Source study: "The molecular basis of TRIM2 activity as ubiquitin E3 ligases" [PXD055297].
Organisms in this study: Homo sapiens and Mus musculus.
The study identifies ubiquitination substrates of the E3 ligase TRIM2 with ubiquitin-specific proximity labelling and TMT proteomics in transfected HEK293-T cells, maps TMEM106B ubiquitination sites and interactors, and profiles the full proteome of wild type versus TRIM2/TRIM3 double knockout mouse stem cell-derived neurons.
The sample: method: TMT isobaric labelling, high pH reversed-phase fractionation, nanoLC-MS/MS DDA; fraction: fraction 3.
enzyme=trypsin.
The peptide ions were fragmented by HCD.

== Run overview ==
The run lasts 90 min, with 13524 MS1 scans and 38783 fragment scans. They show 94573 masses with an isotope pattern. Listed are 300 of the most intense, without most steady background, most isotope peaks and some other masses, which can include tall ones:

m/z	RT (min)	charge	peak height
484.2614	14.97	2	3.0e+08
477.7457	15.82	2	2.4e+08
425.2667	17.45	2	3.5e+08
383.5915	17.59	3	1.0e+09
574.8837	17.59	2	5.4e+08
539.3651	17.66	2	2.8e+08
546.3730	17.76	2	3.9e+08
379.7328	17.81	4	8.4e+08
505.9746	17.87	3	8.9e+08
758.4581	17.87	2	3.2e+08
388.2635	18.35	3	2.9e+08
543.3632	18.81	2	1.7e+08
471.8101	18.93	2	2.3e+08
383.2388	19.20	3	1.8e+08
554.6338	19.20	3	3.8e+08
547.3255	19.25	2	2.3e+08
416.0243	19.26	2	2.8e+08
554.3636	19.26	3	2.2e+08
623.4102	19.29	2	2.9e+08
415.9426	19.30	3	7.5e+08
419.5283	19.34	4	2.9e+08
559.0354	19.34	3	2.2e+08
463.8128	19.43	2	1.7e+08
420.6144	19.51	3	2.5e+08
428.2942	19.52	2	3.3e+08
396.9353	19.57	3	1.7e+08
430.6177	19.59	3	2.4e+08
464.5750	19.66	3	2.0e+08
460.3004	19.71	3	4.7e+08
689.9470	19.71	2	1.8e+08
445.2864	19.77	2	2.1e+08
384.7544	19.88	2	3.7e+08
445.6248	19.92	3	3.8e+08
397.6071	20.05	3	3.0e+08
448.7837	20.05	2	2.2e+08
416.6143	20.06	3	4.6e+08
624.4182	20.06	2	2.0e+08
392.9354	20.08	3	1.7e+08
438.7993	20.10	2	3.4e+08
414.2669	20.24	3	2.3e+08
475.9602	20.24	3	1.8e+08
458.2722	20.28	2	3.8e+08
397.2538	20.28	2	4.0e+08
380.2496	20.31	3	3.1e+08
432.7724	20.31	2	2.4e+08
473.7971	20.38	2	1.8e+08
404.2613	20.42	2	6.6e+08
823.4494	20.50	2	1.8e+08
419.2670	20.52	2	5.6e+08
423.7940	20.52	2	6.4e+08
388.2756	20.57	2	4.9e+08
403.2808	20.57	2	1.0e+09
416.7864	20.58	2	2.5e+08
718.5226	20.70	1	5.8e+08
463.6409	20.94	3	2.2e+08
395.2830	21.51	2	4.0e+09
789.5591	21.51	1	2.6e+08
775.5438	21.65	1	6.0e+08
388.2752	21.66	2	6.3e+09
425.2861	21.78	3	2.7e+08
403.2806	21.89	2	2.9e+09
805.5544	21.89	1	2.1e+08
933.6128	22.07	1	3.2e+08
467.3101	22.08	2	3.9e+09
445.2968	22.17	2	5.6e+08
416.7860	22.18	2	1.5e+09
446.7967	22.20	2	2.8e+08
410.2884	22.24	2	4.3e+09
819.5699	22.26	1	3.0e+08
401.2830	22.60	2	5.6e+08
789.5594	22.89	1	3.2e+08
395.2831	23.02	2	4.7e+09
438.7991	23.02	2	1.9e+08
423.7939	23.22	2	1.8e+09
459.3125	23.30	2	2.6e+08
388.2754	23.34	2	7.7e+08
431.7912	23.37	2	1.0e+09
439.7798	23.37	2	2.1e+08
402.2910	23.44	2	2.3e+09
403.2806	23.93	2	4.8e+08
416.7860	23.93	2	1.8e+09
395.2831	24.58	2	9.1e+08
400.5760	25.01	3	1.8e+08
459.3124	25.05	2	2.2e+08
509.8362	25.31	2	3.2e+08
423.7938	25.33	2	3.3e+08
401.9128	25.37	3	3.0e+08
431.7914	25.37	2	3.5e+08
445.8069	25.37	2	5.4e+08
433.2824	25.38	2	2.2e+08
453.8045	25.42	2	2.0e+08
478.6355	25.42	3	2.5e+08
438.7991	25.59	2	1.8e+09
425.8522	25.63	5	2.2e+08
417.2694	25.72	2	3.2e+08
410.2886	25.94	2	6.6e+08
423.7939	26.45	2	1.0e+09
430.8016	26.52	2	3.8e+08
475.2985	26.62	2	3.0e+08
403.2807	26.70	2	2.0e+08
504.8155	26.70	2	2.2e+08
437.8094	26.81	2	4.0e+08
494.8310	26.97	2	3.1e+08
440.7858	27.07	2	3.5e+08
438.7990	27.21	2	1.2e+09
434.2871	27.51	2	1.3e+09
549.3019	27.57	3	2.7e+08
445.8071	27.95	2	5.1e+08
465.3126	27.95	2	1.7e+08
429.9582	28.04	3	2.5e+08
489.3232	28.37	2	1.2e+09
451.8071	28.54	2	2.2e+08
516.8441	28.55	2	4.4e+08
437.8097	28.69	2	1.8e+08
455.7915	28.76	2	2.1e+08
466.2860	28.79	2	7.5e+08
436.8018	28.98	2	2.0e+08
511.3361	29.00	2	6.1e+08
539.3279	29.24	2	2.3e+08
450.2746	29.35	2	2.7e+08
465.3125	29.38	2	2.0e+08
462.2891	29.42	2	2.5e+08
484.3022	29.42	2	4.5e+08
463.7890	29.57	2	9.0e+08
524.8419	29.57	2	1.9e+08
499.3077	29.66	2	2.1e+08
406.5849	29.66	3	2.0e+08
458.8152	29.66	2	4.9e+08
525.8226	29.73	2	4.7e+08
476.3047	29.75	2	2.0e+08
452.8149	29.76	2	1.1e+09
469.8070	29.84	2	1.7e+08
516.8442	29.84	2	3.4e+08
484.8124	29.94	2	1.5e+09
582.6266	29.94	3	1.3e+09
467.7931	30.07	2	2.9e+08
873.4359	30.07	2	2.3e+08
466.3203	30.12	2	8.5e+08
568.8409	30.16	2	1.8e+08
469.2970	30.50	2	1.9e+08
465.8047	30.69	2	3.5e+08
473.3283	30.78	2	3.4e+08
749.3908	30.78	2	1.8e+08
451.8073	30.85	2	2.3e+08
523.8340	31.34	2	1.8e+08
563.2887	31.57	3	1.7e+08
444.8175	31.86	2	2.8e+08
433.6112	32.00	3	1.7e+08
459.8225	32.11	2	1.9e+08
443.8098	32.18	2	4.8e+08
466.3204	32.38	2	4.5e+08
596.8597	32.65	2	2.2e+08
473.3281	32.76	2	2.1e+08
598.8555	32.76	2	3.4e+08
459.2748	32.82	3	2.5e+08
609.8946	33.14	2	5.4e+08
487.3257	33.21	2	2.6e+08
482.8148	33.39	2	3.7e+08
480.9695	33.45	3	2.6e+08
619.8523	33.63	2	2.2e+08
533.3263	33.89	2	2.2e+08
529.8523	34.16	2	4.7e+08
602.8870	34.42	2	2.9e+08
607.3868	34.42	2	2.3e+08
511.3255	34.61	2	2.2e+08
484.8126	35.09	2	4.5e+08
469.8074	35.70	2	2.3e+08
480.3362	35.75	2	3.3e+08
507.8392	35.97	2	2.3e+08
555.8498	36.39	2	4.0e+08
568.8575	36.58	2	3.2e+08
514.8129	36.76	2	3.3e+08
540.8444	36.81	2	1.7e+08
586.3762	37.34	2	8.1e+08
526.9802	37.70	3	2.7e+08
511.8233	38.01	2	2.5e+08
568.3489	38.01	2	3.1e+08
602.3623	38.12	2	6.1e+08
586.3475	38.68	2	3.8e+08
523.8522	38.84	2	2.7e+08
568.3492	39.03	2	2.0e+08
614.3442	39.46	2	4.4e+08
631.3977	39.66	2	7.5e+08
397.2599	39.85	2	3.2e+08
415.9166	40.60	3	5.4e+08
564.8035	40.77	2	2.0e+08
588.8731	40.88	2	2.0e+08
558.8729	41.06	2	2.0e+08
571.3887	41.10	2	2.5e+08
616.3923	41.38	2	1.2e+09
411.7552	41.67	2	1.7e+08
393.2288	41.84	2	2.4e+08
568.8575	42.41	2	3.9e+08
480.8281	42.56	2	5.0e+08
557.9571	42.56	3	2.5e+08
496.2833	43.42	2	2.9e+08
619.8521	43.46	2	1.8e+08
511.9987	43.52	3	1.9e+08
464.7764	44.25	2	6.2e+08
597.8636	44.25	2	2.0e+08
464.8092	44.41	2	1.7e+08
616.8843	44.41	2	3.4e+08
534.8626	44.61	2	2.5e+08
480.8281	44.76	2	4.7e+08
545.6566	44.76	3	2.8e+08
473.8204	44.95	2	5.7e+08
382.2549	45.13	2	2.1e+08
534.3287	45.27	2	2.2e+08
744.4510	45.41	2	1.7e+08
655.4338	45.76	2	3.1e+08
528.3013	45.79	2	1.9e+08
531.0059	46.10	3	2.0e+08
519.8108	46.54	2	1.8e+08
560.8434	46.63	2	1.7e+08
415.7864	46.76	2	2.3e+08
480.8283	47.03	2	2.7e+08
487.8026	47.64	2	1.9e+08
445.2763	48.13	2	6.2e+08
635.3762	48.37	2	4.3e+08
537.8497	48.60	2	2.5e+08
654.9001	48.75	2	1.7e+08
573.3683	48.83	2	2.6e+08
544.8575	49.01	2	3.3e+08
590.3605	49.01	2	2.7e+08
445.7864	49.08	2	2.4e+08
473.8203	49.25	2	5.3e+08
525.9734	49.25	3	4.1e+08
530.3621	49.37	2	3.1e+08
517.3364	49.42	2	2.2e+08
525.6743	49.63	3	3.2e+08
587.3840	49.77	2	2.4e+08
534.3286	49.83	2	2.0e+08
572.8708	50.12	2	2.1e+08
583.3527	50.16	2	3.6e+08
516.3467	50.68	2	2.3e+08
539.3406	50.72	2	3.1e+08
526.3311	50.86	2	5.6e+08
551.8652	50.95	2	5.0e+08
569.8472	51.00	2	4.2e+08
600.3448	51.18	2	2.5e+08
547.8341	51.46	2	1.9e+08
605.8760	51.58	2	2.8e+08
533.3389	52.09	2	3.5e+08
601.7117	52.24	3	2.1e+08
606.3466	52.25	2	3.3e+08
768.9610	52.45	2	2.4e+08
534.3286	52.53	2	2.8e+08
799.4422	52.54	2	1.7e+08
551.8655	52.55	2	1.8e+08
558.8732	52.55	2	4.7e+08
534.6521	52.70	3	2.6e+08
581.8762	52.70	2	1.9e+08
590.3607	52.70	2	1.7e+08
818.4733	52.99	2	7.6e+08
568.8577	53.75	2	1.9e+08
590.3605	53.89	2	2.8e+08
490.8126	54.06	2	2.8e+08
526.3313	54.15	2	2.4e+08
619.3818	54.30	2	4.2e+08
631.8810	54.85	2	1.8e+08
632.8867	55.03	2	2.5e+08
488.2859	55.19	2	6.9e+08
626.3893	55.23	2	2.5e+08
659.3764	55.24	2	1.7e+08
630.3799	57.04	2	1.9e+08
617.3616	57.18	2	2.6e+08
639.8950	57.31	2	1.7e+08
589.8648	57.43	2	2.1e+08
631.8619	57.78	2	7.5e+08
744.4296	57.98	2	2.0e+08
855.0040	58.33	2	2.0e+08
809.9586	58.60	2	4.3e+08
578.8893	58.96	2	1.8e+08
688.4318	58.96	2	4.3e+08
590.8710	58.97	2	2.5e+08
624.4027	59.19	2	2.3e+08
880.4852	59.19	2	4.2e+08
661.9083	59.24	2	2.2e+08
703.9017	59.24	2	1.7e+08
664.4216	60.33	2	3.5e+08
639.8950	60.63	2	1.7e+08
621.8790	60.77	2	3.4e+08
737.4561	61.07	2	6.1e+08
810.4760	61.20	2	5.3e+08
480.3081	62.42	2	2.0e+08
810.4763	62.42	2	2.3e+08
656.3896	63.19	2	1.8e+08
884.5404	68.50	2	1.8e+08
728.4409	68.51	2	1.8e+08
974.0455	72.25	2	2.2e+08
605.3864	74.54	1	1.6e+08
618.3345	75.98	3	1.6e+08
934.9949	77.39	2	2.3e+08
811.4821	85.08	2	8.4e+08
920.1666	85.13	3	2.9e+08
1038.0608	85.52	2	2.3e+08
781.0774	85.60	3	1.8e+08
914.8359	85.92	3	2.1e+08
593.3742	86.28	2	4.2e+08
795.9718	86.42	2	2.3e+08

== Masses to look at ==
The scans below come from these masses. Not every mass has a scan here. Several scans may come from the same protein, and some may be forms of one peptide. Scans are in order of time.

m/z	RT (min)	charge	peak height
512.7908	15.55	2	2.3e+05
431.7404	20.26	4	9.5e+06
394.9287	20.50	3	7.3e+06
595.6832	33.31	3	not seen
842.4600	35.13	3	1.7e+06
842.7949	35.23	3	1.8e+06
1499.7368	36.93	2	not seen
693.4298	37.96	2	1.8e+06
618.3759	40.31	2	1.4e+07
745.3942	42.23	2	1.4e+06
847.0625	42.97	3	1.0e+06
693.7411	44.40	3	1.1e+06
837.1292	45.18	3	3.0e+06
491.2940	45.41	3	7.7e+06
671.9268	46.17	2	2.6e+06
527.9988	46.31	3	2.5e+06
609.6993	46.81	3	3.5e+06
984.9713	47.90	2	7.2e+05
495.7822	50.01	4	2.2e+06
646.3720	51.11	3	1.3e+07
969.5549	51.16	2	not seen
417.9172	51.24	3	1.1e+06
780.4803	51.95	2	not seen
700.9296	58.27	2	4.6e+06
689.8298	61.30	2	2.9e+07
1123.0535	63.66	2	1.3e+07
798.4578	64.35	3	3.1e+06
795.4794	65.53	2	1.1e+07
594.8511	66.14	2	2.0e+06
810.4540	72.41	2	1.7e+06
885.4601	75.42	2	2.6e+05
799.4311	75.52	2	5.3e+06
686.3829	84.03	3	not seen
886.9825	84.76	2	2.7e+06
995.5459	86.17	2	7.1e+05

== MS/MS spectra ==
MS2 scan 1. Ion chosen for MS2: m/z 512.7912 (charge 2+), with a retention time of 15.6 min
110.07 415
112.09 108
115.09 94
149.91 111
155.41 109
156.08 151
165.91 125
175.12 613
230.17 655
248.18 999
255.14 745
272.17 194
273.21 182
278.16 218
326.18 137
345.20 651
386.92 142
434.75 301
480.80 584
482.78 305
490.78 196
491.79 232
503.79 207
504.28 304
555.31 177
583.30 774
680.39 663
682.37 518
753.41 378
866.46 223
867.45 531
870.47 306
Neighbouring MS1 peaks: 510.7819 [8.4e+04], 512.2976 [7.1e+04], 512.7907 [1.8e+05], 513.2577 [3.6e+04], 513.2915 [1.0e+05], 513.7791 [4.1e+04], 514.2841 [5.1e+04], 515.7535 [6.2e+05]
Top candidate: [+229.1629]-DTHVAPR
Conf.: 95%
From: Ubiquitin carboxyl-terminal hydrolase 4 (Usp4, P35123)
Matched peaks:
mz,ion
110.07,Imm-H
112.09,Imm-R-NH3
175.12,y1
230.17,tag ion
255.14,y2-NH3
272.17,y2
326.18,y3-NH3
345.20,b1
503.79,precursor-H2O++
504.28,precursor-NH3++
555.31,a3
583.30,b3
680.39,y6
682.37,b4
753.41,b5

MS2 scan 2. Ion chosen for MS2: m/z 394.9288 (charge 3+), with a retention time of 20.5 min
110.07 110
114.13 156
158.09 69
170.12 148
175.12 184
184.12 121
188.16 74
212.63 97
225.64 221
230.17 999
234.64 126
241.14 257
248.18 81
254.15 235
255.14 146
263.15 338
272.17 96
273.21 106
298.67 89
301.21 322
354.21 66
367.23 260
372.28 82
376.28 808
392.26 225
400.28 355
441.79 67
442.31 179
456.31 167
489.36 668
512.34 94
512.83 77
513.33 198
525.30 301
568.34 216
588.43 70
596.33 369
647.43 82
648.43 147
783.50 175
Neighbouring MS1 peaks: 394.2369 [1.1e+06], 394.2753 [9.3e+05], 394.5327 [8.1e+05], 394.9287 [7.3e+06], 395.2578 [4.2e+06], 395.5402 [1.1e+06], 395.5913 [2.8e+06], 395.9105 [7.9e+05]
Top candidate: [+229.1629]-AVPGK[+229.1629]PR
Conf.: 90%
From: Receptor-type tyrosine-protein phosphatase delta (Ptprd, Q64487) (or a close relative)
Matched peaks:
mz,ion
158.09,y1-NH3
175.12,y1
230.17,tag ion
254.15,int(VPG)
255.14,y2-NH3
272.17,y2
273.21,a1
301.21,b1
372.28,a2
392.26,y5++
400.28,b2
441.79,y6++
456.31,b5++
512.34,int(PGK[+229.1629])
783.50,y5

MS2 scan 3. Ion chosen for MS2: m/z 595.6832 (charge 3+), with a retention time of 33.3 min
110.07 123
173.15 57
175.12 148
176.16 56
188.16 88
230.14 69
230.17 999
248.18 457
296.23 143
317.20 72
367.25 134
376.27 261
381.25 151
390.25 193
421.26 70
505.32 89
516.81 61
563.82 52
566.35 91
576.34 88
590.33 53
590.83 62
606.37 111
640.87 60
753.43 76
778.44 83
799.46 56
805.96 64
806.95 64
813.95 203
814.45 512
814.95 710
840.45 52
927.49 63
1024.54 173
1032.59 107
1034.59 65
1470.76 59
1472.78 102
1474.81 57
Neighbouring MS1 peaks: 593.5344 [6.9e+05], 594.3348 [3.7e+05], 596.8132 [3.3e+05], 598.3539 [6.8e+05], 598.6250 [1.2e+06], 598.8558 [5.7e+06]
Top candidate: [+229.1629]-SSK[+229.1629]PSSFTEK[+229.1629]
Conf.: 99%
From: Rho GTPase-activating protein 32 (Arhgap32, Q811P8)
Matched peaks:
mz,ion
230.17,tag ion
317.20,b1
376.27,y1
381.25,b3++
421.26,b4-NH3++
505.32,y2
516.81,b6++
606.37,y3
640.87,b8++
753.43,y4
927.49,y6
1024.54,y7
1032.59,b6

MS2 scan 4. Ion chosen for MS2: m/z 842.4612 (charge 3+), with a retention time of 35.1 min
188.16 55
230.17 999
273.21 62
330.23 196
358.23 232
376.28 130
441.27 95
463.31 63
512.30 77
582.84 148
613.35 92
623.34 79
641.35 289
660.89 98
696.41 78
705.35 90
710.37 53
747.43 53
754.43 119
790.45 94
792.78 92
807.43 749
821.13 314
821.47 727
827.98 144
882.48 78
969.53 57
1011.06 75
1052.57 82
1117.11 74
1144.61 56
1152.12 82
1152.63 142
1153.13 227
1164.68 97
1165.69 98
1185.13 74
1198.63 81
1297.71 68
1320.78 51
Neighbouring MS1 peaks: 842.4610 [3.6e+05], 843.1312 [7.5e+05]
Top candidate: [+229.1629]-QM[+15.9949]AEIQSTAGVK[+229.1629]PSC[+57.0215]SK[+229.1629]
Conf.: 99%
From: Neurexin-1 (Nrxn1, Q9CS84)
Matched peaks:
mz,ion
230.17,tag ion
330.23,a1
358.23,b1
376.28,y1
441.27,b2-CH4SO
463.31,y2
512.30,b3-CH4SO
582.84,y6++
623.34,y3
641.35,b4-CH4SO
660.89,y8++
696.41,y9++
705.35,b4
710.37,y4
754.43,b5-CH4SO
790.45,y11++
807.43,y5
821.13,precursor-CH4SO+++
821.47,precursor-CH4SO+++ M+1
969.53,b7-CH4SO
1011.06,y15++
1164.68,y6
1165.69,y6 M+1
1198.63,b10-CH4SO
1320.78,y8

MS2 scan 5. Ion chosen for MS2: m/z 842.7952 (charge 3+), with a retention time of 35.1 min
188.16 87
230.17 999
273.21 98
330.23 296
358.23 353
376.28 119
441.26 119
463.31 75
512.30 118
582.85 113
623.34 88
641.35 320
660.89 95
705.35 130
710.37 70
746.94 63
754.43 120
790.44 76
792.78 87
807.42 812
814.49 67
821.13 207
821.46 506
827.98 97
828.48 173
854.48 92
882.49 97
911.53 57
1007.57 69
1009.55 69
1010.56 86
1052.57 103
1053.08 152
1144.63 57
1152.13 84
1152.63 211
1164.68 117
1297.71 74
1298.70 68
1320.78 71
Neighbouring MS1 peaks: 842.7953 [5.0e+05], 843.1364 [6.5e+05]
Top candidate: [+229.1629]-QM[+15.9949]AEIQSTAGVK[+229.1629]PSC[+57.0215]SK[+229.1629] picked at isotope +1
Conf.: 99%
From: Neurexin-1 (Nrxn1, Q9CS84)
Matched peaks:
mz,ion
230.17,tag ion
330.23,a1
358.23,b1
376.28,y1
441.26,b2-CH4SO
463.31,y2
512.30,b3-CH4SO
582.85,y6++
623.34,y3
641.35,b4-CH4SO
660.89,y8++
705.35,b4
710.37,y4
746.94,y10++
754.43,b5-CH4SO
790.44,y11++
807.42,y5
821.13,precursor-CH4SO+++
821.46,precursor-CH4SO+++ M+1
854.48,y12++
882.49,b6-CH4SO
1164.68,y6
1320.78,y8

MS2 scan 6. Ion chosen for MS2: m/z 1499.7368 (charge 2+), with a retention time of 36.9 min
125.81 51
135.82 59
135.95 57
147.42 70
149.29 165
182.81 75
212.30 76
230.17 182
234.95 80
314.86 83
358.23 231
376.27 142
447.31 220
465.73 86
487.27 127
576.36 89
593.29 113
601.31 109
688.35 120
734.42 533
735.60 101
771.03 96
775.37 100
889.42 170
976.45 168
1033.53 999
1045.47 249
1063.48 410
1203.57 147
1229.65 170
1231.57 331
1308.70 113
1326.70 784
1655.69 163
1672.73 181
Top candidate: [+229.1629]-QENSSNSSPAPETNPPVPSDGTEAK[+229.1629]
Conf.: 99%
From: B-cell CLL/lymphoma 7 protein family member A (Bcl7a, Q9CXE2)
Matched peaks:
mz,ion
230.17,tag ion
358.23,b1
376.27,y1
447.31,y2
487.27,b2
576.36,y3
593.29,int(PPVPSD)
601.31,b3
688.35,b4
734.42,y5
775.37,b5
889.42,b6
976.45,b7
1033.53,y8
1045.47,b8-H2O
1063.48,b8
1203.57,a10
1229.65,y10
1231.57,b10
1308.70,y11-H2O
1326.70,y11
1672.73,b14

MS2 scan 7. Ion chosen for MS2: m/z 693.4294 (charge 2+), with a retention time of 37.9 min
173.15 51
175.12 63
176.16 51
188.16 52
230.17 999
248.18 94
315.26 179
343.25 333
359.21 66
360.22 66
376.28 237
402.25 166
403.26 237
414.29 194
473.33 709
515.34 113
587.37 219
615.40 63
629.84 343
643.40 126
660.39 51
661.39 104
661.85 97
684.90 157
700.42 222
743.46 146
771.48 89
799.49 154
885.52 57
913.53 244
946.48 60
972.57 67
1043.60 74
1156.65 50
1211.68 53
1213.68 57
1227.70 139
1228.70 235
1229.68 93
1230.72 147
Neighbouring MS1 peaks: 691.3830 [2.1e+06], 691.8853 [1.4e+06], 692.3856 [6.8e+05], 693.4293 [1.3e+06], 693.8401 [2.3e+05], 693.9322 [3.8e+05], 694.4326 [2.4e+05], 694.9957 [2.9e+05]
Top candidate: [+229.1629]-LATQGVNPK[+229.1629]
Conf.: 99%
From: Nuclear nucleic acid-binding protein C1D (C1d, O35473)
Matched peaks:
mz,ion
230.17,tag ion
315.26,a1
343.25,b1
376.28,y1
414.29,b2
473.33,y2
515.34,b3
587.37,y3
615.40,a4
643.40,b4
700.42,b5
743.46,y5
799.49,b6
913.53,b7
972.57,y7
1043.60,y8

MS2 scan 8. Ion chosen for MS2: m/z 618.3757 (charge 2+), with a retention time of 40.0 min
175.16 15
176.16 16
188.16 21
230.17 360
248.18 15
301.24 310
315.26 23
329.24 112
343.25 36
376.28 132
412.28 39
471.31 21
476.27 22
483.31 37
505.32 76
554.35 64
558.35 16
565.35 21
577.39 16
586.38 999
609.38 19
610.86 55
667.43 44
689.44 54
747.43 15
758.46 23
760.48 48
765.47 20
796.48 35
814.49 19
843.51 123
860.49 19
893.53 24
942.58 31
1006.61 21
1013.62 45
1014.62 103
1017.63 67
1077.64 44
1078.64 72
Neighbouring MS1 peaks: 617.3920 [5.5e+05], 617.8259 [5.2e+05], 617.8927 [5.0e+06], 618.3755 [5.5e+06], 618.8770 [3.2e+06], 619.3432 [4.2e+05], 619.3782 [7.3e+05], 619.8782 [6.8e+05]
Top candidate: [+229.1629]-VM[+15.9949]AAIEK[+229.1629]
Conf.: 99%
From: B-cell CLL/lymphoma 7 protein family member A (Bcl7a, Q9CXE2) (or a close relative)
Matched peaks:
mz,ion
230.17,tag ion
301.24,a1
329.24,b1
376.28,y1
412.28,b2-CH4SO
476.27,b2
483.31,b3-CH4SO
505.32,y2
554.35,b4-CH4SO
586.38,precursor-CH4SO++
667.43,b5-CH4SO
689.44,y4
760.48,y5
796.48,b6-CH4SO
843.51,y6-CH4SO

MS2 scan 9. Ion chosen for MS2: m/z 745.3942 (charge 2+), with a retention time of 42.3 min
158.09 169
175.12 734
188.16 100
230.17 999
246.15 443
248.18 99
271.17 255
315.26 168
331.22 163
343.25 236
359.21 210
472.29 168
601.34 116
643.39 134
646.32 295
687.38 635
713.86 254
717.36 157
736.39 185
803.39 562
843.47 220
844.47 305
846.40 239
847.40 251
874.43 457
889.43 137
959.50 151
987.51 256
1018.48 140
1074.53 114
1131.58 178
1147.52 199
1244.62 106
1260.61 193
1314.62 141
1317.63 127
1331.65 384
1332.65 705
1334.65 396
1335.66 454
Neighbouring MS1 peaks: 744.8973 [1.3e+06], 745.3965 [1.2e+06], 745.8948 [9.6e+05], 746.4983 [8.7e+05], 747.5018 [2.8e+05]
Top candidate: [+229.1629]-LEESDALQEAR
Conf.: 90%
From: Mitochondrial import inner membrane translocase subunit TIM44 (Timm44, O35857)
Matched peaks:
mz,ion
158.09,y1-NH3
175.12,y1
230.17,tag ion
246.15,y2
315.26,a1
343.25,b1
472.29,b2
601.34,b3
687.38,y6
736.39,precursor-H2O++
803.39,b5
874.43,b6
889.43,y8
987.51,b7
1018.48,y9
1147.52,y10
1244.62,b9

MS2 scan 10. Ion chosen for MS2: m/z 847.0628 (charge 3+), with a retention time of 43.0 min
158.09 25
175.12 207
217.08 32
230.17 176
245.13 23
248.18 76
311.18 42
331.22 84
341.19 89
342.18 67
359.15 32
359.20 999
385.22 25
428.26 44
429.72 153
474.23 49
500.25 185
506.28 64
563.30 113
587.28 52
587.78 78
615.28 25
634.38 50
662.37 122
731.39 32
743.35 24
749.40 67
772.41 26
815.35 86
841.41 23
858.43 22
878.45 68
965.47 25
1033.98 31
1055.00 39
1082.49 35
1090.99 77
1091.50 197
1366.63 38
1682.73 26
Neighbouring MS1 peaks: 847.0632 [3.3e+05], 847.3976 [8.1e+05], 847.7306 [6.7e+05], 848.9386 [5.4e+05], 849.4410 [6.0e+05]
Top candidate: [+229.1629]-EFGVSESQGTDAEDLRDDPSR
Conf.: 99%
From: Transport and Golgi organization protein 1 homolog (Mia3, Q8BI84)
Matched peaks:
mz,ion
158.09,y1-NH3
175.12,y1
217.08,int(SE)
230.17,tag ion
245.13,y2-NH3
331.22,a1
341.19,y3-H2O
342.18,y3-NH3
359.20,y3
385.22,int(DLR)
429.72,y7++
474.23,y4
500.25,int(DLRD)
506.28,b2
563.30,b3
587.28,y10++
634.38,a4
662.37,b4
731.39,b5-H2O
749.40,b5
841.41,y7-NH3
858.43,y7
878.45,b6
965.47,b7
1082.49,b18-NH3++
1090.99,b18++
1091.50,b18++ M+1
1366.63,b11

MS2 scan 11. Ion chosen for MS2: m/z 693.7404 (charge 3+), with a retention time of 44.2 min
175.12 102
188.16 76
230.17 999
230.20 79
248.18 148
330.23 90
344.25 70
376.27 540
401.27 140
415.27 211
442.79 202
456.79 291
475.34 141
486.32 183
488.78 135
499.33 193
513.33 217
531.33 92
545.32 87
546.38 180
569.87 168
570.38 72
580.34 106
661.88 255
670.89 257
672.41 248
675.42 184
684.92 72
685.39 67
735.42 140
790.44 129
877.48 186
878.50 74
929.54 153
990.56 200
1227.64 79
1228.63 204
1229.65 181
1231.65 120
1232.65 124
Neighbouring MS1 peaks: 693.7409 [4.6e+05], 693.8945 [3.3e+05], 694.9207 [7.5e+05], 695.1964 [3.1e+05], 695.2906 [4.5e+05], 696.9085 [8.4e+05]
Top candidate: [+229.1629]-K[+229.1629]QNM[+15.9949]ILSDEAVK[+229.1629]
Conf.: 99%
From: Transport and Golgi organization protein 1 homolog (Mia3, Q8BI84)
Matched peaks:
mz,ion
230.17,tag ion
376.27,y1
415.27,b3++
475.34,y2
488.78,b4++
545.32,b5++
546.38,y3
672.41,precursor-CH4SO+++
675.42,y4
790.44,y5
877.48,y6
990.56,y7
1232.65,y9-H2O

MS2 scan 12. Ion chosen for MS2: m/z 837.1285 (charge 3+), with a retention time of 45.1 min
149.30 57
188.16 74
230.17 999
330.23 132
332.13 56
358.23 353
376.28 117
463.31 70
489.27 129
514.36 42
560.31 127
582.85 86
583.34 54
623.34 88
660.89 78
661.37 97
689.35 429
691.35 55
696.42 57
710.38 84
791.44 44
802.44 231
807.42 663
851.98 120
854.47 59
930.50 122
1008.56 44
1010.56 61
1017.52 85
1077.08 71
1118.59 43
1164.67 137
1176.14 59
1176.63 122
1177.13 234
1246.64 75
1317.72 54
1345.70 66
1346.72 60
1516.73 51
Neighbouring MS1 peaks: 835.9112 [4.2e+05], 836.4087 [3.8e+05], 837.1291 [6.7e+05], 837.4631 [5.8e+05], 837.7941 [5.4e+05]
Against scan 4, the neutral mass is about 16.00 Da lighter. Shared peaks include scan 4's y2, y3, y4, y5, y6, y6++, y8++ and y9++. Moved by the same mass: scan 4's b4 to 689.35.
Top candidate: [+229.1629]-QMAEIQSTAGVK[+229.1629]PSC[+57.0215]SK[+229.1629]
Conf.: 99%
From: Neurexin-1 (Nrxn1, Q9CS84)
Matched peaks:
mz,ion
230.17,tag ion
330.23,a1
332.13,int(MAE)
358.23,b1
376.28,y1
463.31,y2
489.27,b2
514.36,int(GVK[+229.1629])
560.31,b3
582.85,y6++
623.34,y3
660.89,y8++
689.35,b4
696.42,y9++
710.38,y4
802.44,b5
807.42,y5
851.98,b12++
854.47,y12++
930.50,b6
1017.52,b7
1164.67,y6
1246.64,b10
1345.70,b11

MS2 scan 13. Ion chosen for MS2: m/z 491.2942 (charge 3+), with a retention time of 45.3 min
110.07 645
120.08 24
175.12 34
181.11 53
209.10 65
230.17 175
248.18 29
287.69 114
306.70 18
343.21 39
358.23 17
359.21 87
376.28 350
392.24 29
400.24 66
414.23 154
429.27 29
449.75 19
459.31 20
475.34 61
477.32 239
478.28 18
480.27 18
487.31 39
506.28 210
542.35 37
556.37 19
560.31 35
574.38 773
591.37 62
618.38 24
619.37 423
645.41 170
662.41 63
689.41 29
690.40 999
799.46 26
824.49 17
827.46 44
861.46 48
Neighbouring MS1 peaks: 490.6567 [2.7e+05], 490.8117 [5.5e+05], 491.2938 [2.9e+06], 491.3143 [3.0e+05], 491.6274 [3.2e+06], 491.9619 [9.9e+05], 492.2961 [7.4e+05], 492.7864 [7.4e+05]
Top candidate: [+229.1629]-EFLAHAPTK[+229.1629]
Conf.: 99%
From: Retinitis pigmentosa 9 protein homolog (rp9, P97762)
Matched peaks:
mz,ion
110.07,Imm-H
120.08,Imm-F
181.11,int(AH-CO)
209.10,int(AH)
230.17,tag ion
287.69,y3++
359.21,b1
376.28,y1
414.23,b5++
449.75,b6++
459.31,y2-H2O
477.32,y2
506.28,b2
556.37,y3-H2O
574.38,y3
591.37,a3
619.37,b3
645.41,y4
662.41,a4
690.40,b4
827.46,b5

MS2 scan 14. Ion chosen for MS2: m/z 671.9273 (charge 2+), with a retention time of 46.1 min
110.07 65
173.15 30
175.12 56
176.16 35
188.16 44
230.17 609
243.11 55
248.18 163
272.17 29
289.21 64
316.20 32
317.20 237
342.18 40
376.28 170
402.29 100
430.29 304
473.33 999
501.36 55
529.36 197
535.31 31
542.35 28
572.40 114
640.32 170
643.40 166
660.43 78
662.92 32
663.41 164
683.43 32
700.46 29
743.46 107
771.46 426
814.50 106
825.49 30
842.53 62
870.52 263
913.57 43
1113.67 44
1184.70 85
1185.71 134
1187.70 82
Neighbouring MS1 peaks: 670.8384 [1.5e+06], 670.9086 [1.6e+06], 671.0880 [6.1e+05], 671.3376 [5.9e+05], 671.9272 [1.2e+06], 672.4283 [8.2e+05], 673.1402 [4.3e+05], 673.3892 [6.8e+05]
Top candidate: [+229.1629]-SLVNQVPK[+229.1629]
Conf.: 99%
From: Eukaryotic translation initiation factor 3 subunit F (Eif3f, Q9DCH4)
Matched peaks:
mz,ion
230.17,tag ion
243.11,int(NQ)
289.21,a1
317.20,b1
342.18,int(VNQ)
376.28,y1
402.29,a2
430.29,b2
473.33,y2
501.36,a3
529.36,b3
572.40,y3
643.40,b4
662.92,precursor-H2O++
663.41,precursor-NH3++
683.43,y4-NH3
700.46,y4
743.46,a5
771.46,b5
814.50,y5
842.53,a6
870.52,b6
913.57,y6

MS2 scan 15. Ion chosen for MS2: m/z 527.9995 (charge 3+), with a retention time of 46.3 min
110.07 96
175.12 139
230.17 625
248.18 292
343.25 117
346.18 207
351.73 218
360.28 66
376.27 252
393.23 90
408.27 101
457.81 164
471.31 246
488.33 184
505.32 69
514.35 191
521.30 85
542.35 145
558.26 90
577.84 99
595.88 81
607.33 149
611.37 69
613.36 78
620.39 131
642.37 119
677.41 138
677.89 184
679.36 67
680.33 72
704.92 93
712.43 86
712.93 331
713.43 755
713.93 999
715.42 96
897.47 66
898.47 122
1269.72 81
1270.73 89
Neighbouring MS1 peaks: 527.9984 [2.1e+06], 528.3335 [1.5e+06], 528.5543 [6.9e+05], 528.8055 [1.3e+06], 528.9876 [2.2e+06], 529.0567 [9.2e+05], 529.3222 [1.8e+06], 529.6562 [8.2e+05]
Top candidate: [+229.1629]-YVDK[+229.1629]LEK[+229.1629]
Conf.: 90%
From: Ubiquitin carboxyl-terminal hydrolase 5 (Usp5, P56399)
Matched peaks:
mz,ion
230.17,tag ion
376.27,y1
393.23,b1
488.33,y4++
505.32,y2
607.33,b3

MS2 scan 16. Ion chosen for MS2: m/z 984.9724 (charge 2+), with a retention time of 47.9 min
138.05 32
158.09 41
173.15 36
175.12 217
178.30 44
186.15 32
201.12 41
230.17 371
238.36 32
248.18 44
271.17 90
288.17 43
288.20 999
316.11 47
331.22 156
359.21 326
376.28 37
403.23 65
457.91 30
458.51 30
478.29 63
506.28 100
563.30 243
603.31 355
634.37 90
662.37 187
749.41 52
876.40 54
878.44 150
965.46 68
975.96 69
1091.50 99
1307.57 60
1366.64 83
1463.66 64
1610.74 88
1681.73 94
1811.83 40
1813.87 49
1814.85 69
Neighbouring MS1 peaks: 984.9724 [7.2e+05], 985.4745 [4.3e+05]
Relative to scan 10, the neutral mass is about 570.24 Da lighter. The peaks in common include that scan's b2, b3, b4, b5, b6, b7, b11 and y1.
Top candidate: [+229.1629]-EFGVSESQGTDAEDLR
Conf.: 99%
From: Transport and Golgi organization protein 1 homolog (Mia3, Q8BI84)
Matched peaks:
mz,ion
158.09,y1-NH3
175.12,y1
230.17,tag ion
271.17,y2-NH3
288.20,y2
316.11,int(DAE)
331.22,a1
359.21,b1
403.23,y3
478.29,a2
506.28,b2
563.30,b3
603.31,y5
634.37,a4
662.37,b4
749.41,b5
876.40,y8
878.44,b6
965.46,b7
975.96,precursor-H2O++
1091.50,y10
1307.57,y12
1366.64,b11
1463.66,y14
1610.74,y15
1681.73,b14

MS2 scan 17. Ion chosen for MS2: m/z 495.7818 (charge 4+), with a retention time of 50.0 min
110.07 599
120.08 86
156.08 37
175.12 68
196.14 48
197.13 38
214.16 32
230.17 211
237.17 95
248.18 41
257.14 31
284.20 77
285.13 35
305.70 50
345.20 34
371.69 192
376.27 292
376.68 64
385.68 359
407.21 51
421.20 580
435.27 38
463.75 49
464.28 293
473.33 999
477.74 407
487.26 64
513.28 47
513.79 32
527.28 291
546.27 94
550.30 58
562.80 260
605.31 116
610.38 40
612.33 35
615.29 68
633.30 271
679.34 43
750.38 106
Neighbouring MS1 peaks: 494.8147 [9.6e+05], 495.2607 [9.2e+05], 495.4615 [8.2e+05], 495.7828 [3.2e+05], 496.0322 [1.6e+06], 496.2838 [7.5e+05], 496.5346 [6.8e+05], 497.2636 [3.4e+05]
Top candidate: [+229.1629]-DSGGSHALVAVFHPK[+229.1629]
Conf.: 99%
From: Cd155 (Pvr, Q91WP1)
Matched peaks:
mz,ion
110.07,Imm-H
120.08,Imm-F
230.17,tag ion
237.17,y2++
257.14,int(FH-CO)
284.20,int(ALV)
285.13,int(FH)
305.70,y3++
345.20,b1
376.27,y1
376.68,b6-H2O++
385.68,b6++
421.20,b7++
464.28,y6++
473.33,y2
477.74,b8++
527.28,b9++
546.27,b4
562.80,b10++
605.31,a5
610.38,y3
612.33,b11++
615.29,b5-H2O
633.30,b5

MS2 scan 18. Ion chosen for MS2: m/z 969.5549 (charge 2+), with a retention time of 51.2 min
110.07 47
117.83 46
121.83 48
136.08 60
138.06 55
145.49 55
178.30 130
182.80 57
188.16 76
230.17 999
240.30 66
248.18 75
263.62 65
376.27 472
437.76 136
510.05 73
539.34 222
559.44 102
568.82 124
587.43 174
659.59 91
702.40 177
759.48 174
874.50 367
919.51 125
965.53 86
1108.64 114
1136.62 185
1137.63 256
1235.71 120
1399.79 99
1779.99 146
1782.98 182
Top candidate: [+229.1629]-K[+229.1629]GDDVYVYYK[+229.1629] picked at isotope +1
Conf.: 99%
From: Transport and Golgi organization protein 1 homolog (Mia3, Q8BI84)
Matched peaks:
mz,ion
136.08,Imm-Y
230.17,tag ion
376.27,y1
539.34,y2
559.44,a1
568.82,b6++
587.43,b1
702.40,y3
759.48,b3
874.50,b4
1108.64,a6
1136.62,b6
1137.63,b6 M+1
1235.71,b7

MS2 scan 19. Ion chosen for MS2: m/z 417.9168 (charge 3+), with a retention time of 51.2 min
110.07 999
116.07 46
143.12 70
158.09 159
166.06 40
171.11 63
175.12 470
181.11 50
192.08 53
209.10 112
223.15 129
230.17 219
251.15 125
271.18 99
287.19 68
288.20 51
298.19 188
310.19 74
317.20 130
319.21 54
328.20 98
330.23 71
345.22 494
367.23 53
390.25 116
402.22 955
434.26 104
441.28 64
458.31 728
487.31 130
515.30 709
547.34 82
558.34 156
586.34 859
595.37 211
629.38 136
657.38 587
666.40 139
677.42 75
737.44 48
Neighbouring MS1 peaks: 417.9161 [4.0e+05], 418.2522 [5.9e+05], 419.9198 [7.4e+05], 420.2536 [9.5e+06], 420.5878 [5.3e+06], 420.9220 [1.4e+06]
Top candidate: [+229.1629]-GDLAAHLGLR
Conf.: 99%
From: Microtubule cross-linking factor 1 (Mtcl1, Q3UHU5)
Matched peaks:
mz,ion
110.07,Imm-H
143.12,int(LG-CO)
158.09,y1-NH3
171.11,int(LG)
175.12,y1
181.11,int(AH-CO)
209.10,int(AH)
223.15,int(HL-CO)
230.17,tag ion
251.15,int(HL)
271.18,y2-NH3
287.19,b1
288.20,y2
298.19,y5++
328.20,y3-NH3
345.22,y3
402.22,b2
441.28,y4-NH3
458.31,y4
487.31,a3
515.30,b3
558.34,a4
586.34,b4
595.37,y5
629.38,a5
657.38,b5
666.40,y6
737.44,y7

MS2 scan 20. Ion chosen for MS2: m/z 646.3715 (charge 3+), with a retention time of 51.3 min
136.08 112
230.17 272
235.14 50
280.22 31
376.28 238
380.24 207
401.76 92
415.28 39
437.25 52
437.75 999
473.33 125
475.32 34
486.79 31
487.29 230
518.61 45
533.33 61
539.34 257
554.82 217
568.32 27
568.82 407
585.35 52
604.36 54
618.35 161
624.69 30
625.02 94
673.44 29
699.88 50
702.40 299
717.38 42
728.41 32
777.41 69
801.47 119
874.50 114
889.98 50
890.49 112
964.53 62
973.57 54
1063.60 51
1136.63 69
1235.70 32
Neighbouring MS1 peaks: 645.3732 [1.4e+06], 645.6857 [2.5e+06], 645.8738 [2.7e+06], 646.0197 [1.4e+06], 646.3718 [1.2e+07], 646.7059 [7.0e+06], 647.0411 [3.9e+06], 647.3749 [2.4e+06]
Top candidate: [+229.1629]-K[+229.1629]GDDVYVYYK[+229.1629]
Conf.: 99%
From: Transport and Golgi organization protein 1 homolog (Mia3, Q8BI84)
Matched peaks:
mz,ion
136.08,Imm-Y
230.17,tag ion
376.28,y1
380.24,b3++
437.75,b4++
487.29,b5++
539.34,y2
568.82,b6++
618.35,b7++
699.88,b8++
702.40,y3
801.47,y4
874.50,b4
964.53,y5
973.57,b5
1063.60,y6
1136.63,b6
1235.70,b7

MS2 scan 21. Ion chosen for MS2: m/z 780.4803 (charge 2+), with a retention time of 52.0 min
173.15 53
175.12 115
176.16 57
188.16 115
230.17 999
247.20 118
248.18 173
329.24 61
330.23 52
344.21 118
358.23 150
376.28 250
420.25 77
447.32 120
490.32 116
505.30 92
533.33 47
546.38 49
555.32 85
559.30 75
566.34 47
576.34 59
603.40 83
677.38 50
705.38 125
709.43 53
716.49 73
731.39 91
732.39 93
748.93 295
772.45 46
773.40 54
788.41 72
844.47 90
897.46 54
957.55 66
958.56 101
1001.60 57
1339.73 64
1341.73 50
Top candidate: [+229.1629]-NSQATIIIGGK[+229.1629]
Conf.: 99%
From: Neurexin-1 (Nrxn1, Q9CS84)
Matched peaks:
mz,ion
230.17,tag ion
344.21,b1
376.28,y1
490.32,y3
559.30,b3
603.40,y4
716.49,y5
731.39,b5
844.47,b6
957.55,b7

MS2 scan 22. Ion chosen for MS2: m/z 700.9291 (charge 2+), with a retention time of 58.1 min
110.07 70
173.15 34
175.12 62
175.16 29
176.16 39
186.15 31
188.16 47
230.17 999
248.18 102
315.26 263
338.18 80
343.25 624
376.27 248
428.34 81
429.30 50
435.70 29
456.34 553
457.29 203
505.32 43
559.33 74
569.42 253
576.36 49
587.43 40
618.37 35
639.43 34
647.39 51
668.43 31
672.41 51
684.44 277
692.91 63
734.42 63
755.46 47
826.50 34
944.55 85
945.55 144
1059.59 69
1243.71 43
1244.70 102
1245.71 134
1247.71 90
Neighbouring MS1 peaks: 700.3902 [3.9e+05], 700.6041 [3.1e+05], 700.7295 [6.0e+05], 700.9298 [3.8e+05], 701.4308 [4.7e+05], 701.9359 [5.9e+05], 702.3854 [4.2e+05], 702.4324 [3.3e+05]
Top candidate: [+229.1629]-LNPLSAAEK[+229.1629]
Conf.: 99%
From: Transport and Golgi organization protein 1 homolog (Mia3, Q8BI84)
Matched peaks:
mz,ion
230.17,tag ion
315.26,a1
343.25,b1
376.27,y1
429.30,a2
457.29,b2
505.32,y2
559.33,y3-NH3
576.36,y3
647.39,y4
734.42,y5
944.55,y7

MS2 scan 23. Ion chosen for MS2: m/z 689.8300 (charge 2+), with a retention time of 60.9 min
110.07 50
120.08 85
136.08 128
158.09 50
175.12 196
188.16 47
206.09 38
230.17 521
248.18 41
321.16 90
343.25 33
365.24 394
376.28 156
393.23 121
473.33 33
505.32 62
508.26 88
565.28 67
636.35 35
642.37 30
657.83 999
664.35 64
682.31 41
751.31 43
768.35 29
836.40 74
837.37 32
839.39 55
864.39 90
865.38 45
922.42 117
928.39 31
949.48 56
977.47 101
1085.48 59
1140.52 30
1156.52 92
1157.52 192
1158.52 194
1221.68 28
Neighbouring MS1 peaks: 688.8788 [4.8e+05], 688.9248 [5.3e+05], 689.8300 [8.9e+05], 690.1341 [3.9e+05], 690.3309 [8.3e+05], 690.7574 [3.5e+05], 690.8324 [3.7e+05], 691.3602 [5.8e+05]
Top candidate: no reliable match

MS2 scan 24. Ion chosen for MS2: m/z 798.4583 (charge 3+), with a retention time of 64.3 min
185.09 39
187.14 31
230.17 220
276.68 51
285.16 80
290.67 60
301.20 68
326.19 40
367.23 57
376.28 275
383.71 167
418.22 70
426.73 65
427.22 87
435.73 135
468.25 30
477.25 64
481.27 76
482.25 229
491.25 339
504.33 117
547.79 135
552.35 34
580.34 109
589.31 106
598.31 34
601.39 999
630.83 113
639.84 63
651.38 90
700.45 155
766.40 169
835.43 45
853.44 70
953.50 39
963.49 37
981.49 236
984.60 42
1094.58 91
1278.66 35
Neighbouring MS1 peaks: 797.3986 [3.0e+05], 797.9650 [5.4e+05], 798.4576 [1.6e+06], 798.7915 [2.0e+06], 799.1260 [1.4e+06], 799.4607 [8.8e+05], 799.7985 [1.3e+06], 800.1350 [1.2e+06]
Top candidate: [+229.1629]-HNVADSQITTIGNLVPQK[+229.1629]
Conf.: 99%
From: Receptor-type tyrosine-protein phosphatase delta (Ptprd, Q64487)
Matched peaks:
mz,ion
230.17,tag ion
285.16,int(NVA)
290.67,b3++
301.20,y3++
326.19,b4++
367.23,b1
376.28,y1
383.71,b5++
418.22,b6-H2O++
427.22,b6++
481.27,b2
482.25,b7-H2O++
491.25,b7++
504.33,y2
547.79,b8++
552.35,a3
580.34,b3
589.31,b9-H2O++
598.31,b9++
601.39,y3
639.84,b10-H2O++
651.38,b4
700.45,y4
766.40,b5
835.43,b6-H2O
853.44,b6
953.50,a7
963.49,b7-H2O
981.49,b7
984.60,y7
1094.58,b8
1278.66,b10-H2O

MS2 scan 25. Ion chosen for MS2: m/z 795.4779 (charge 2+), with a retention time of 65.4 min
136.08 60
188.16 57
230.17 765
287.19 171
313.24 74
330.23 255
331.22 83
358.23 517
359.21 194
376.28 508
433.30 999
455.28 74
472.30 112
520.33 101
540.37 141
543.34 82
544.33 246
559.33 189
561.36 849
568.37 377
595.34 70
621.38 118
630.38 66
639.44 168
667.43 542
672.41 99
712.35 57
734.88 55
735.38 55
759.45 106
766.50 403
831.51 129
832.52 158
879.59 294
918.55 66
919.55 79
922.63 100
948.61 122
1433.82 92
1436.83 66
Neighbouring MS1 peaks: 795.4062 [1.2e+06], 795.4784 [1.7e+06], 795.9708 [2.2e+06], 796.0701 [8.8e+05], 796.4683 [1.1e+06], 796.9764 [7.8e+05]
Top candidate: [+229.1629]-ELSLSPITGSK[+229.1629]
Conf.: 98%
From: Protein Wiz (Wiz, O88286)
Matched peaks:
mz,ion
230.17,tag ion
331.22,a1
359.21,b1
376.28,y1
472.30,b2
520.33,y3
559.33,b3
621.38,y4
672.41,b4
759.45,b5
831.51,y6
918.55,y7

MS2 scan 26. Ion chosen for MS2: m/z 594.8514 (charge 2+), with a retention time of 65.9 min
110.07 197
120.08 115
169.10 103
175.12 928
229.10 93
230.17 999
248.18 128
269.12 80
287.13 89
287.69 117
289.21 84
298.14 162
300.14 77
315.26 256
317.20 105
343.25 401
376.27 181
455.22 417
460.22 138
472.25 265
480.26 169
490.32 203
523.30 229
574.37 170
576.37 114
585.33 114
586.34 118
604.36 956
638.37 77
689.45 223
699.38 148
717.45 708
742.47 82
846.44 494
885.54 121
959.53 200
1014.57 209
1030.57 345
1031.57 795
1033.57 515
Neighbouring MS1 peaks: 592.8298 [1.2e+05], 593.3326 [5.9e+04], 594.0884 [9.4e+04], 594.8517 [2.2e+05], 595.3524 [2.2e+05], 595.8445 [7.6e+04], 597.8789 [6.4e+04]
Top candidate: [+229.1629]-LFNIPAER
Conf.: 99%
From: Ubiquitin carboxyl-terminal hydrolase 4 (Usp4, P35123)
Matched peaks:
mz,ion
120.08,Imm-F
169.10,int(PA)
175.12,y1
230.17,tag ion
287.13,y2-NH3
298.14,int(PAE)
315.26,a1
343.25,b1
455.22,y4-NH3
472.25,y4
490.32,b2
576.37,a3
585.33,y5
586.34,precursor-NH3++
604.36,b3
689.45,a4
699.38,y6
717.45,b4
846.44,y7
885.54,b6

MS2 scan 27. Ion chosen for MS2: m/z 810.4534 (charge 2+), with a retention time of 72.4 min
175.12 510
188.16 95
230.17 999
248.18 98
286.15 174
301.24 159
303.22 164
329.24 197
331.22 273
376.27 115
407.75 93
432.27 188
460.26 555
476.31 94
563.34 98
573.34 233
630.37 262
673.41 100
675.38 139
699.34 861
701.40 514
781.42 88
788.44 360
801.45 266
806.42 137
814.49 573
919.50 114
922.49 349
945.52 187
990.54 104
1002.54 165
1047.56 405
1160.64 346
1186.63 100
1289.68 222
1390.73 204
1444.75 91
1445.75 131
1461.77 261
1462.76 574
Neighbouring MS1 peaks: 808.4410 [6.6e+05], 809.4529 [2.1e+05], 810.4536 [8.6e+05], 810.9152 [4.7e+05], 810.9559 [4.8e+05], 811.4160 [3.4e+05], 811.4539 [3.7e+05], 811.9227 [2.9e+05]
Top candidate: [+229.1629]-TELGALMGTTLQR
Conf.: 99%
From: Ubiquitin carboxyl-terminal hydrolase 4 (Usp4, P35123)
Matched peaks:
mz,ion
175.12,y1
230.17,tag ion
286.15,y2-NH3
303.22,a1
331.22,b1
432.27,a2
460.26,b2
573.34,b3
630.37,b4
673.41,a5
675.38,y6
701.40,b5
801.45,precursor-H2O++
806.42,y7
814.49,b6
919.50,y8
945.52,b7
990.54,y9
1002.54,b8
1047.56,y10
1160.64,y11
1186.63,b10-H2O
1289.68,y12

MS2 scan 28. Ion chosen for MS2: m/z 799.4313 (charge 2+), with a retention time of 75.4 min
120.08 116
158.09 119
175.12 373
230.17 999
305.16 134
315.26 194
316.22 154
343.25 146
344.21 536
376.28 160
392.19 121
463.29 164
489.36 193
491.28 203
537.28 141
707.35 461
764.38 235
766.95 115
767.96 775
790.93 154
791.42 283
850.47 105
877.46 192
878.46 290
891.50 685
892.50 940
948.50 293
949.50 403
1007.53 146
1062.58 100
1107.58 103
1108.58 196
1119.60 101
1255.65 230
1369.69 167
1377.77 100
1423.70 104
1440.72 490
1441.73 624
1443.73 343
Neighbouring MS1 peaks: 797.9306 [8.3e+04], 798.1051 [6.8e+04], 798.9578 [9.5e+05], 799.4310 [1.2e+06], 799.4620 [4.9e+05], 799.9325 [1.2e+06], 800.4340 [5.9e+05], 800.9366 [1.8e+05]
Top candidate: [+229.1629]-NFTDGLAIGASFR
Conf.: 99%
From: Zinc transporter SLC39A7 (Slc39a7, Q31125)
Matched peaks:
mz,ion
120.08,Imm-F
158.09,y1-NH3
175.12,y1
230.17,tag ion
305.16,y2-NH3
316.22,a1
344.21,b1
392.19,y3-NH3
463.29,a2
491.28,b2
537.28,y5
707.35,b4
764.38,b5
877.46,b6
891.50,y9
948.50,b7
1107.58,y11

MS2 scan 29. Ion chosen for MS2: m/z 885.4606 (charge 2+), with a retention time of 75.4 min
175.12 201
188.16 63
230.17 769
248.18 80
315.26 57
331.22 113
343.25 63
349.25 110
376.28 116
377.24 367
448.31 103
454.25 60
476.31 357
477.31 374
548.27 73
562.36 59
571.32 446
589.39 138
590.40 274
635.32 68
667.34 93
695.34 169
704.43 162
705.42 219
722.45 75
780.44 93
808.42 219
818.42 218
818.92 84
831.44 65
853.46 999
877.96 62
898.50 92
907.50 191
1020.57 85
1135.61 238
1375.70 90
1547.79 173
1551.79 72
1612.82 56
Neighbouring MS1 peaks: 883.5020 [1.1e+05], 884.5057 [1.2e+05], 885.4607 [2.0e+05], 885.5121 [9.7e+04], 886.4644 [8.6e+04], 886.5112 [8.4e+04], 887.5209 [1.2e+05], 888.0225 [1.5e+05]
Top candidate: [+229.1629]-TGC[+57.0215]FIVIDAM[+15.9949]LER
Conf.: 99%
From: Receptor-type tyrosine-protein phosphatase delta (Ptprd, Q64487) (or a close relative)
Matched peaks:
mz,ion
175.12,y1
230.17,tag ion
331.22,b1
548.27,b3
571.32,y5-CH4SO
635.32,y5
667.34,a4
695.34,b4
808.42,b5
853.46,precursor-CH4SO++
898.50,y8-CH4SO
907.50,b6
1020.57,b7
1135.61,b8
1375.70,y12-CH4SO

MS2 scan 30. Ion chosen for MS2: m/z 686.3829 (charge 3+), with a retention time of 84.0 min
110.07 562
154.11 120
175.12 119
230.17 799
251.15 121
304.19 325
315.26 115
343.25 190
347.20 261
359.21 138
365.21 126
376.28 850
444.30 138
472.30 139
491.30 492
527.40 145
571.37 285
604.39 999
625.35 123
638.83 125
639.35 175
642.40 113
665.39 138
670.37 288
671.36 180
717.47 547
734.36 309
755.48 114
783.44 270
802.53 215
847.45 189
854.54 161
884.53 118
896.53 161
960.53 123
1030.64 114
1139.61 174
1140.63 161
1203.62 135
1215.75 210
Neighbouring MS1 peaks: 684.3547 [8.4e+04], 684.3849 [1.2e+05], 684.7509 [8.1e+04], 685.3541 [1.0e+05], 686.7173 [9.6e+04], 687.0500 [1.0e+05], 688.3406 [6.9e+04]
Top candidate: [+229.1629]-EIM[+15.9949]DILNEHLLDK[+229.1629]
Conf.: 99%
From: WASH complex subunit 4 (Washc4, Q3UMB9)
Matched peaks:
mz,ion
110.07,Imm-H
230.17,tag ion
251.15,int(HL)
359.21,b1
376.28,y1
444.30,a2
472.30,b2
491.30,y2
604.39,y3
670.37,b4-CH4SO
717.47,y4
734.36,b4
783.44,b5-CH4SO
847.45,b5
854.54,y5
896.53,b6-CH4SO
960.53,b6
1203.62,b8

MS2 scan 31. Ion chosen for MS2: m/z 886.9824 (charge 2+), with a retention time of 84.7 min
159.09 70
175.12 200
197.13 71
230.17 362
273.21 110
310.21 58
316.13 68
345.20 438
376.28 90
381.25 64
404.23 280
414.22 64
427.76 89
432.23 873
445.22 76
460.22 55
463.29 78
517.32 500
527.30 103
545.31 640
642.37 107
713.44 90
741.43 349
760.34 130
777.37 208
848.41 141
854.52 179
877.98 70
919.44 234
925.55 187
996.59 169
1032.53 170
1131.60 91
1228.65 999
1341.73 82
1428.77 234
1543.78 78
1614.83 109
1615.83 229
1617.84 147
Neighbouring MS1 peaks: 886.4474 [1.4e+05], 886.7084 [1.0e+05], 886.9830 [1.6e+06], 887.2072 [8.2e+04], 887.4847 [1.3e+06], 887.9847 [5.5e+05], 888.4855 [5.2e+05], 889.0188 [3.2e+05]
Top candidate: [+229.1629]-DSLPVIAAPSMWTR
Conf.: 99%
From: Golgi resident protein GCP60 (Acbd3, Q8BMP6)
Matched peaks:
mz,ion
159.09,Imm-W
175.12,y1
197.13,int(PV)
230.17,tag ion
310.21,int(LPV)
316.13,int(PSM)
345.20,b1
381.25,int(PVIA)
404.23,a2
414.22,b2-H2O
432.23,b2
445.22,y3-NH3
460.22,y8++
517.32,a3
527.30,b3-H2O
545.31,b3
642.37,b4
713.44,a5
741.43,b5
760.34,y6-NH3
777.37,y6
848.41,y7
854.52,b6
877.98,precursor-H2O++
919.44,y8
925.55,b7
996.59,b8
1032.53,y9
1131.60,y10
1228.65,y11
1341.73,y12
1428.77,y13

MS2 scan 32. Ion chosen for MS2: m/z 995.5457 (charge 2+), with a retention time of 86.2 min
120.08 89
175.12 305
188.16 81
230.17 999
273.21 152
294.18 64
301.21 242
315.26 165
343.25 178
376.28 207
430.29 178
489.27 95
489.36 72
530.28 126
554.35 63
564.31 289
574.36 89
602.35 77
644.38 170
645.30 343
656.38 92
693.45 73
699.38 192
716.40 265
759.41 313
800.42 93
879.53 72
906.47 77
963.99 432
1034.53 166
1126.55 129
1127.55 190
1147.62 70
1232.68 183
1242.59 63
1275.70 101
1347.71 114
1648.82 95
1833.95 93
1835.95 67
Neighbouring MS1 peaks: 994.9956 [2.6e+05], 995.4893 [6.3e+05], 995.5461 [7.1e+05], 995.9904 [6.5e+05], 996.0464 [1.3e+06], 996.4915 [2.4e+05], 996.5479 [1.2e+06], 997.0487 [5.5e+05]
Top candidate: [+229.1629]-GQDDAPAGGIWGFIK[+229.1629]
Conf.: 90%
From: Protein PRRC1 (Prrc1, Q3UPH1)
Matched peaks:
mz,ion
120.08,Imm-F
230.17,tag ion
376.28,y1
489.36,y2
530.28,b3
645.30,b4
693.45,y4
879.53,y5

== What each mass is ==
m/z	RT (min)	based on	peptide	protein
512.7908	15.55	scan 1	[+229.1629]-DTHVAPR	Usp4
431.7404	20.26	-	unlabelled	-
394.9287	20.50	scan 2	[+229.1629]-AVPGK[+229.1629]PR	Ptprd (or a close relative)
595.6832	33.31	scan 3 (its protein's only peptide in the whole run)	[+229.1629]-SSK[+229.1629]PSSFTEK[+229.1629]	Arhgap32 (rests on one peptide)
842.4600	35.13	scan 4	[+229.1629]-QM[+15.9949]AEIQSTAGVK[+229.1629]PSC[+57.0215]SK[+229.1629]	Nrxn1
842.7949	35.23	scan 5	[+229.1629]-QM[+15.9949]AEIQSTAGVK[+229.1629]PSC[+57.0215]SK[+229.1629] picked at isotope +1	Nrxn1
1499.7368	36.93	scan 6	[+229.1629]-QENSSNSSPAPETNPPVPSDGTEAK[+229.1629]	Bcl7a
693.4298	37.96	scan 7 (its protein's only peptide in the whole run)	[+229.1629]-LATQGVNPK[+229.1629]	C1d (rests on one peptide)
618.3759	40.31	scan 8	[+229.1629]-VM[+15.9949]AAIEK[+229.1629]	Bcl7a (or a close relative)
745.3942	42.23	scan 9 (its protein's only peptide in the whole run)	[+229.1629]-LEESDALQEAR	Timm44 (rests on one peptide)
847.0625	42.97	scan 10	[+229.1629]-EFGVSESQGTDAEDLRDDPSR	Mia3
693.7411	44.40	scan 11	[+229.1629]-K[+229.1629]QNM[+15.9949]ILSDEAVK[+229.1629]	Mia3
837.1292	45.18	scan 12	[+229.1629]-QMAEIQSTAGVK[+229.1629]PSC[+57.0215]SK[+229.1629]	Nrxn1
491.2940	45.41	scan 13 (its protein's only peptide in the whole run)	[+229.1629]-EFLAHAPTK[+229.1629]	rp9 (rests on one peptide)
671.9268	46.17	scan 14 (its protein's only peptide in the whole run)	[+229.1629]-SLVNQVPK[+229.1629]	Eif3f (rests on one peptide)
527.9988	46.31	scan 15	[+229.1629]-YVDK[+229.1629]LEK[+229.1629]	Usp5
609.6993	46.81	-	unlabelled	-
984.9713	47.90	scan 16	[+229.1629]-EFGVSESQGTDAEDLR	Mia3
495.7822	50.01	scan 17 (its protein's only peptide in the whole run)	[+229.1629]-DSGGSHALVAVFHPK[+229.1629]	Pvr (rests on one peptide)
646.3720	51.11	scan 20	[+229.1629]-K[+229.1629]GDDVYVYYK[+229.1629]	Mia3
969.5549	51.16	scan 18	[+229.1629]-K[+229.1629]GDDVYVYYK[+229.1629] picked at isotope +1	Mia3
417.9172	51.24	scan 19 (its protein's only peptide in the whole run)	[+229.1629]-GDLAAHLGLR	Mtcl1 (rests on one peptide)
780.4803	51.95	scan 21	[+229.1629]-NSQATIIIGGK[+229.1629]	Nrxn1
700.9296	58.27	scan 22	[+229.1629]-LNPLSAAEK[+229.1629]	Mia3
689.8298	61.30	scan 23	unlabelled	-
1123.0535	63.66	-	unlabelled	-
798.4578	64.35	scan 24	[+229.1629]-HNVADSQITTIGNLVPQK[+229.1629]	Ptprd
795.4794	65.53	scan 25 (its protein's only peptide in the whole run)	[+229.1629]-ELSLSPITGSK[+229.1629]	Wiz (rests on one peptide)
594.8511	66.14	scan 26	[+229.1629]-LFNIPAER	Usp4
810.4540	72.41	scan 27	[+229.1629]-TELGALMGTTLQR	Usp4
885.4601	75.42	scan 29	[+229.1629]-TGC[+57.0215]FIVIDAM[+15.9949]LER	Ptprd (or a close relative)
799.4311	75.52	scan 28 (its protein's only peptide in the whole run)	[+229.1629]-NFTDGLAIGASFR	Slc39a7 (rests on one peptide)
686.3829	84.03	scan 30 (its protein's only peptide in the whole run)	[+229.1629]-EIM[+15.9949]DILNEHLLDK[+229.1629]	Washc4 (rests on one peptide)
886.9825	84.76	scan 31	[+229.1629]-DSLPVIAAPSMWTR	Acbd3
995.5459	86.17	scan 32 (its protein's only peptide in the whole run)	[+229.1629]-GQDDAPAGGIWGFIK[+229.1629]	Prrc1 (rests on one peptide)

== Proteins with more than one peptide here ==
- Scans 1, 26 and 27: 3 peptides of Ubiquitin carboxyl-terminal hydrolase 4 (Usp4, P35123). These scans cover residues 18-30, 172-179 and 367-373 of its 962 residues.
- Scans 2, 24 and 29: 3 peptides of Receptor-type tyrosine-protein phosphatase delta (Ptprd, Q64487). These scans cover residues 469-486, 822-828 and 1560-1572 of its 1912 residues. 2 of the peptides could also come from a close relative.
- Scans 4, 5, 12 and 21: 2 peptides of Neurexin-1 (Nrxn1, Q9CS84). These scans cover residues 665-681 and 1284-1294 of its 1514 residues.
- Scans 6 and 8: 2 peptides of B-cell CLL/lymphoma 7 protein family member A (Bcl7a, Q9CXE2). These scans cover residues 21-27 and 107-131 of its 210 residues. 1 of the peptides could also come from a close relative.
- Scans 10, 11, 16, 18, 20 and 22: 5 peptides of Transport and Golgi organization protein 1 homolog (Mia3, Q8BI84). These scans cover residues 68-77, 488-496, 865-885 and 1280-1291 of its 1930 residues.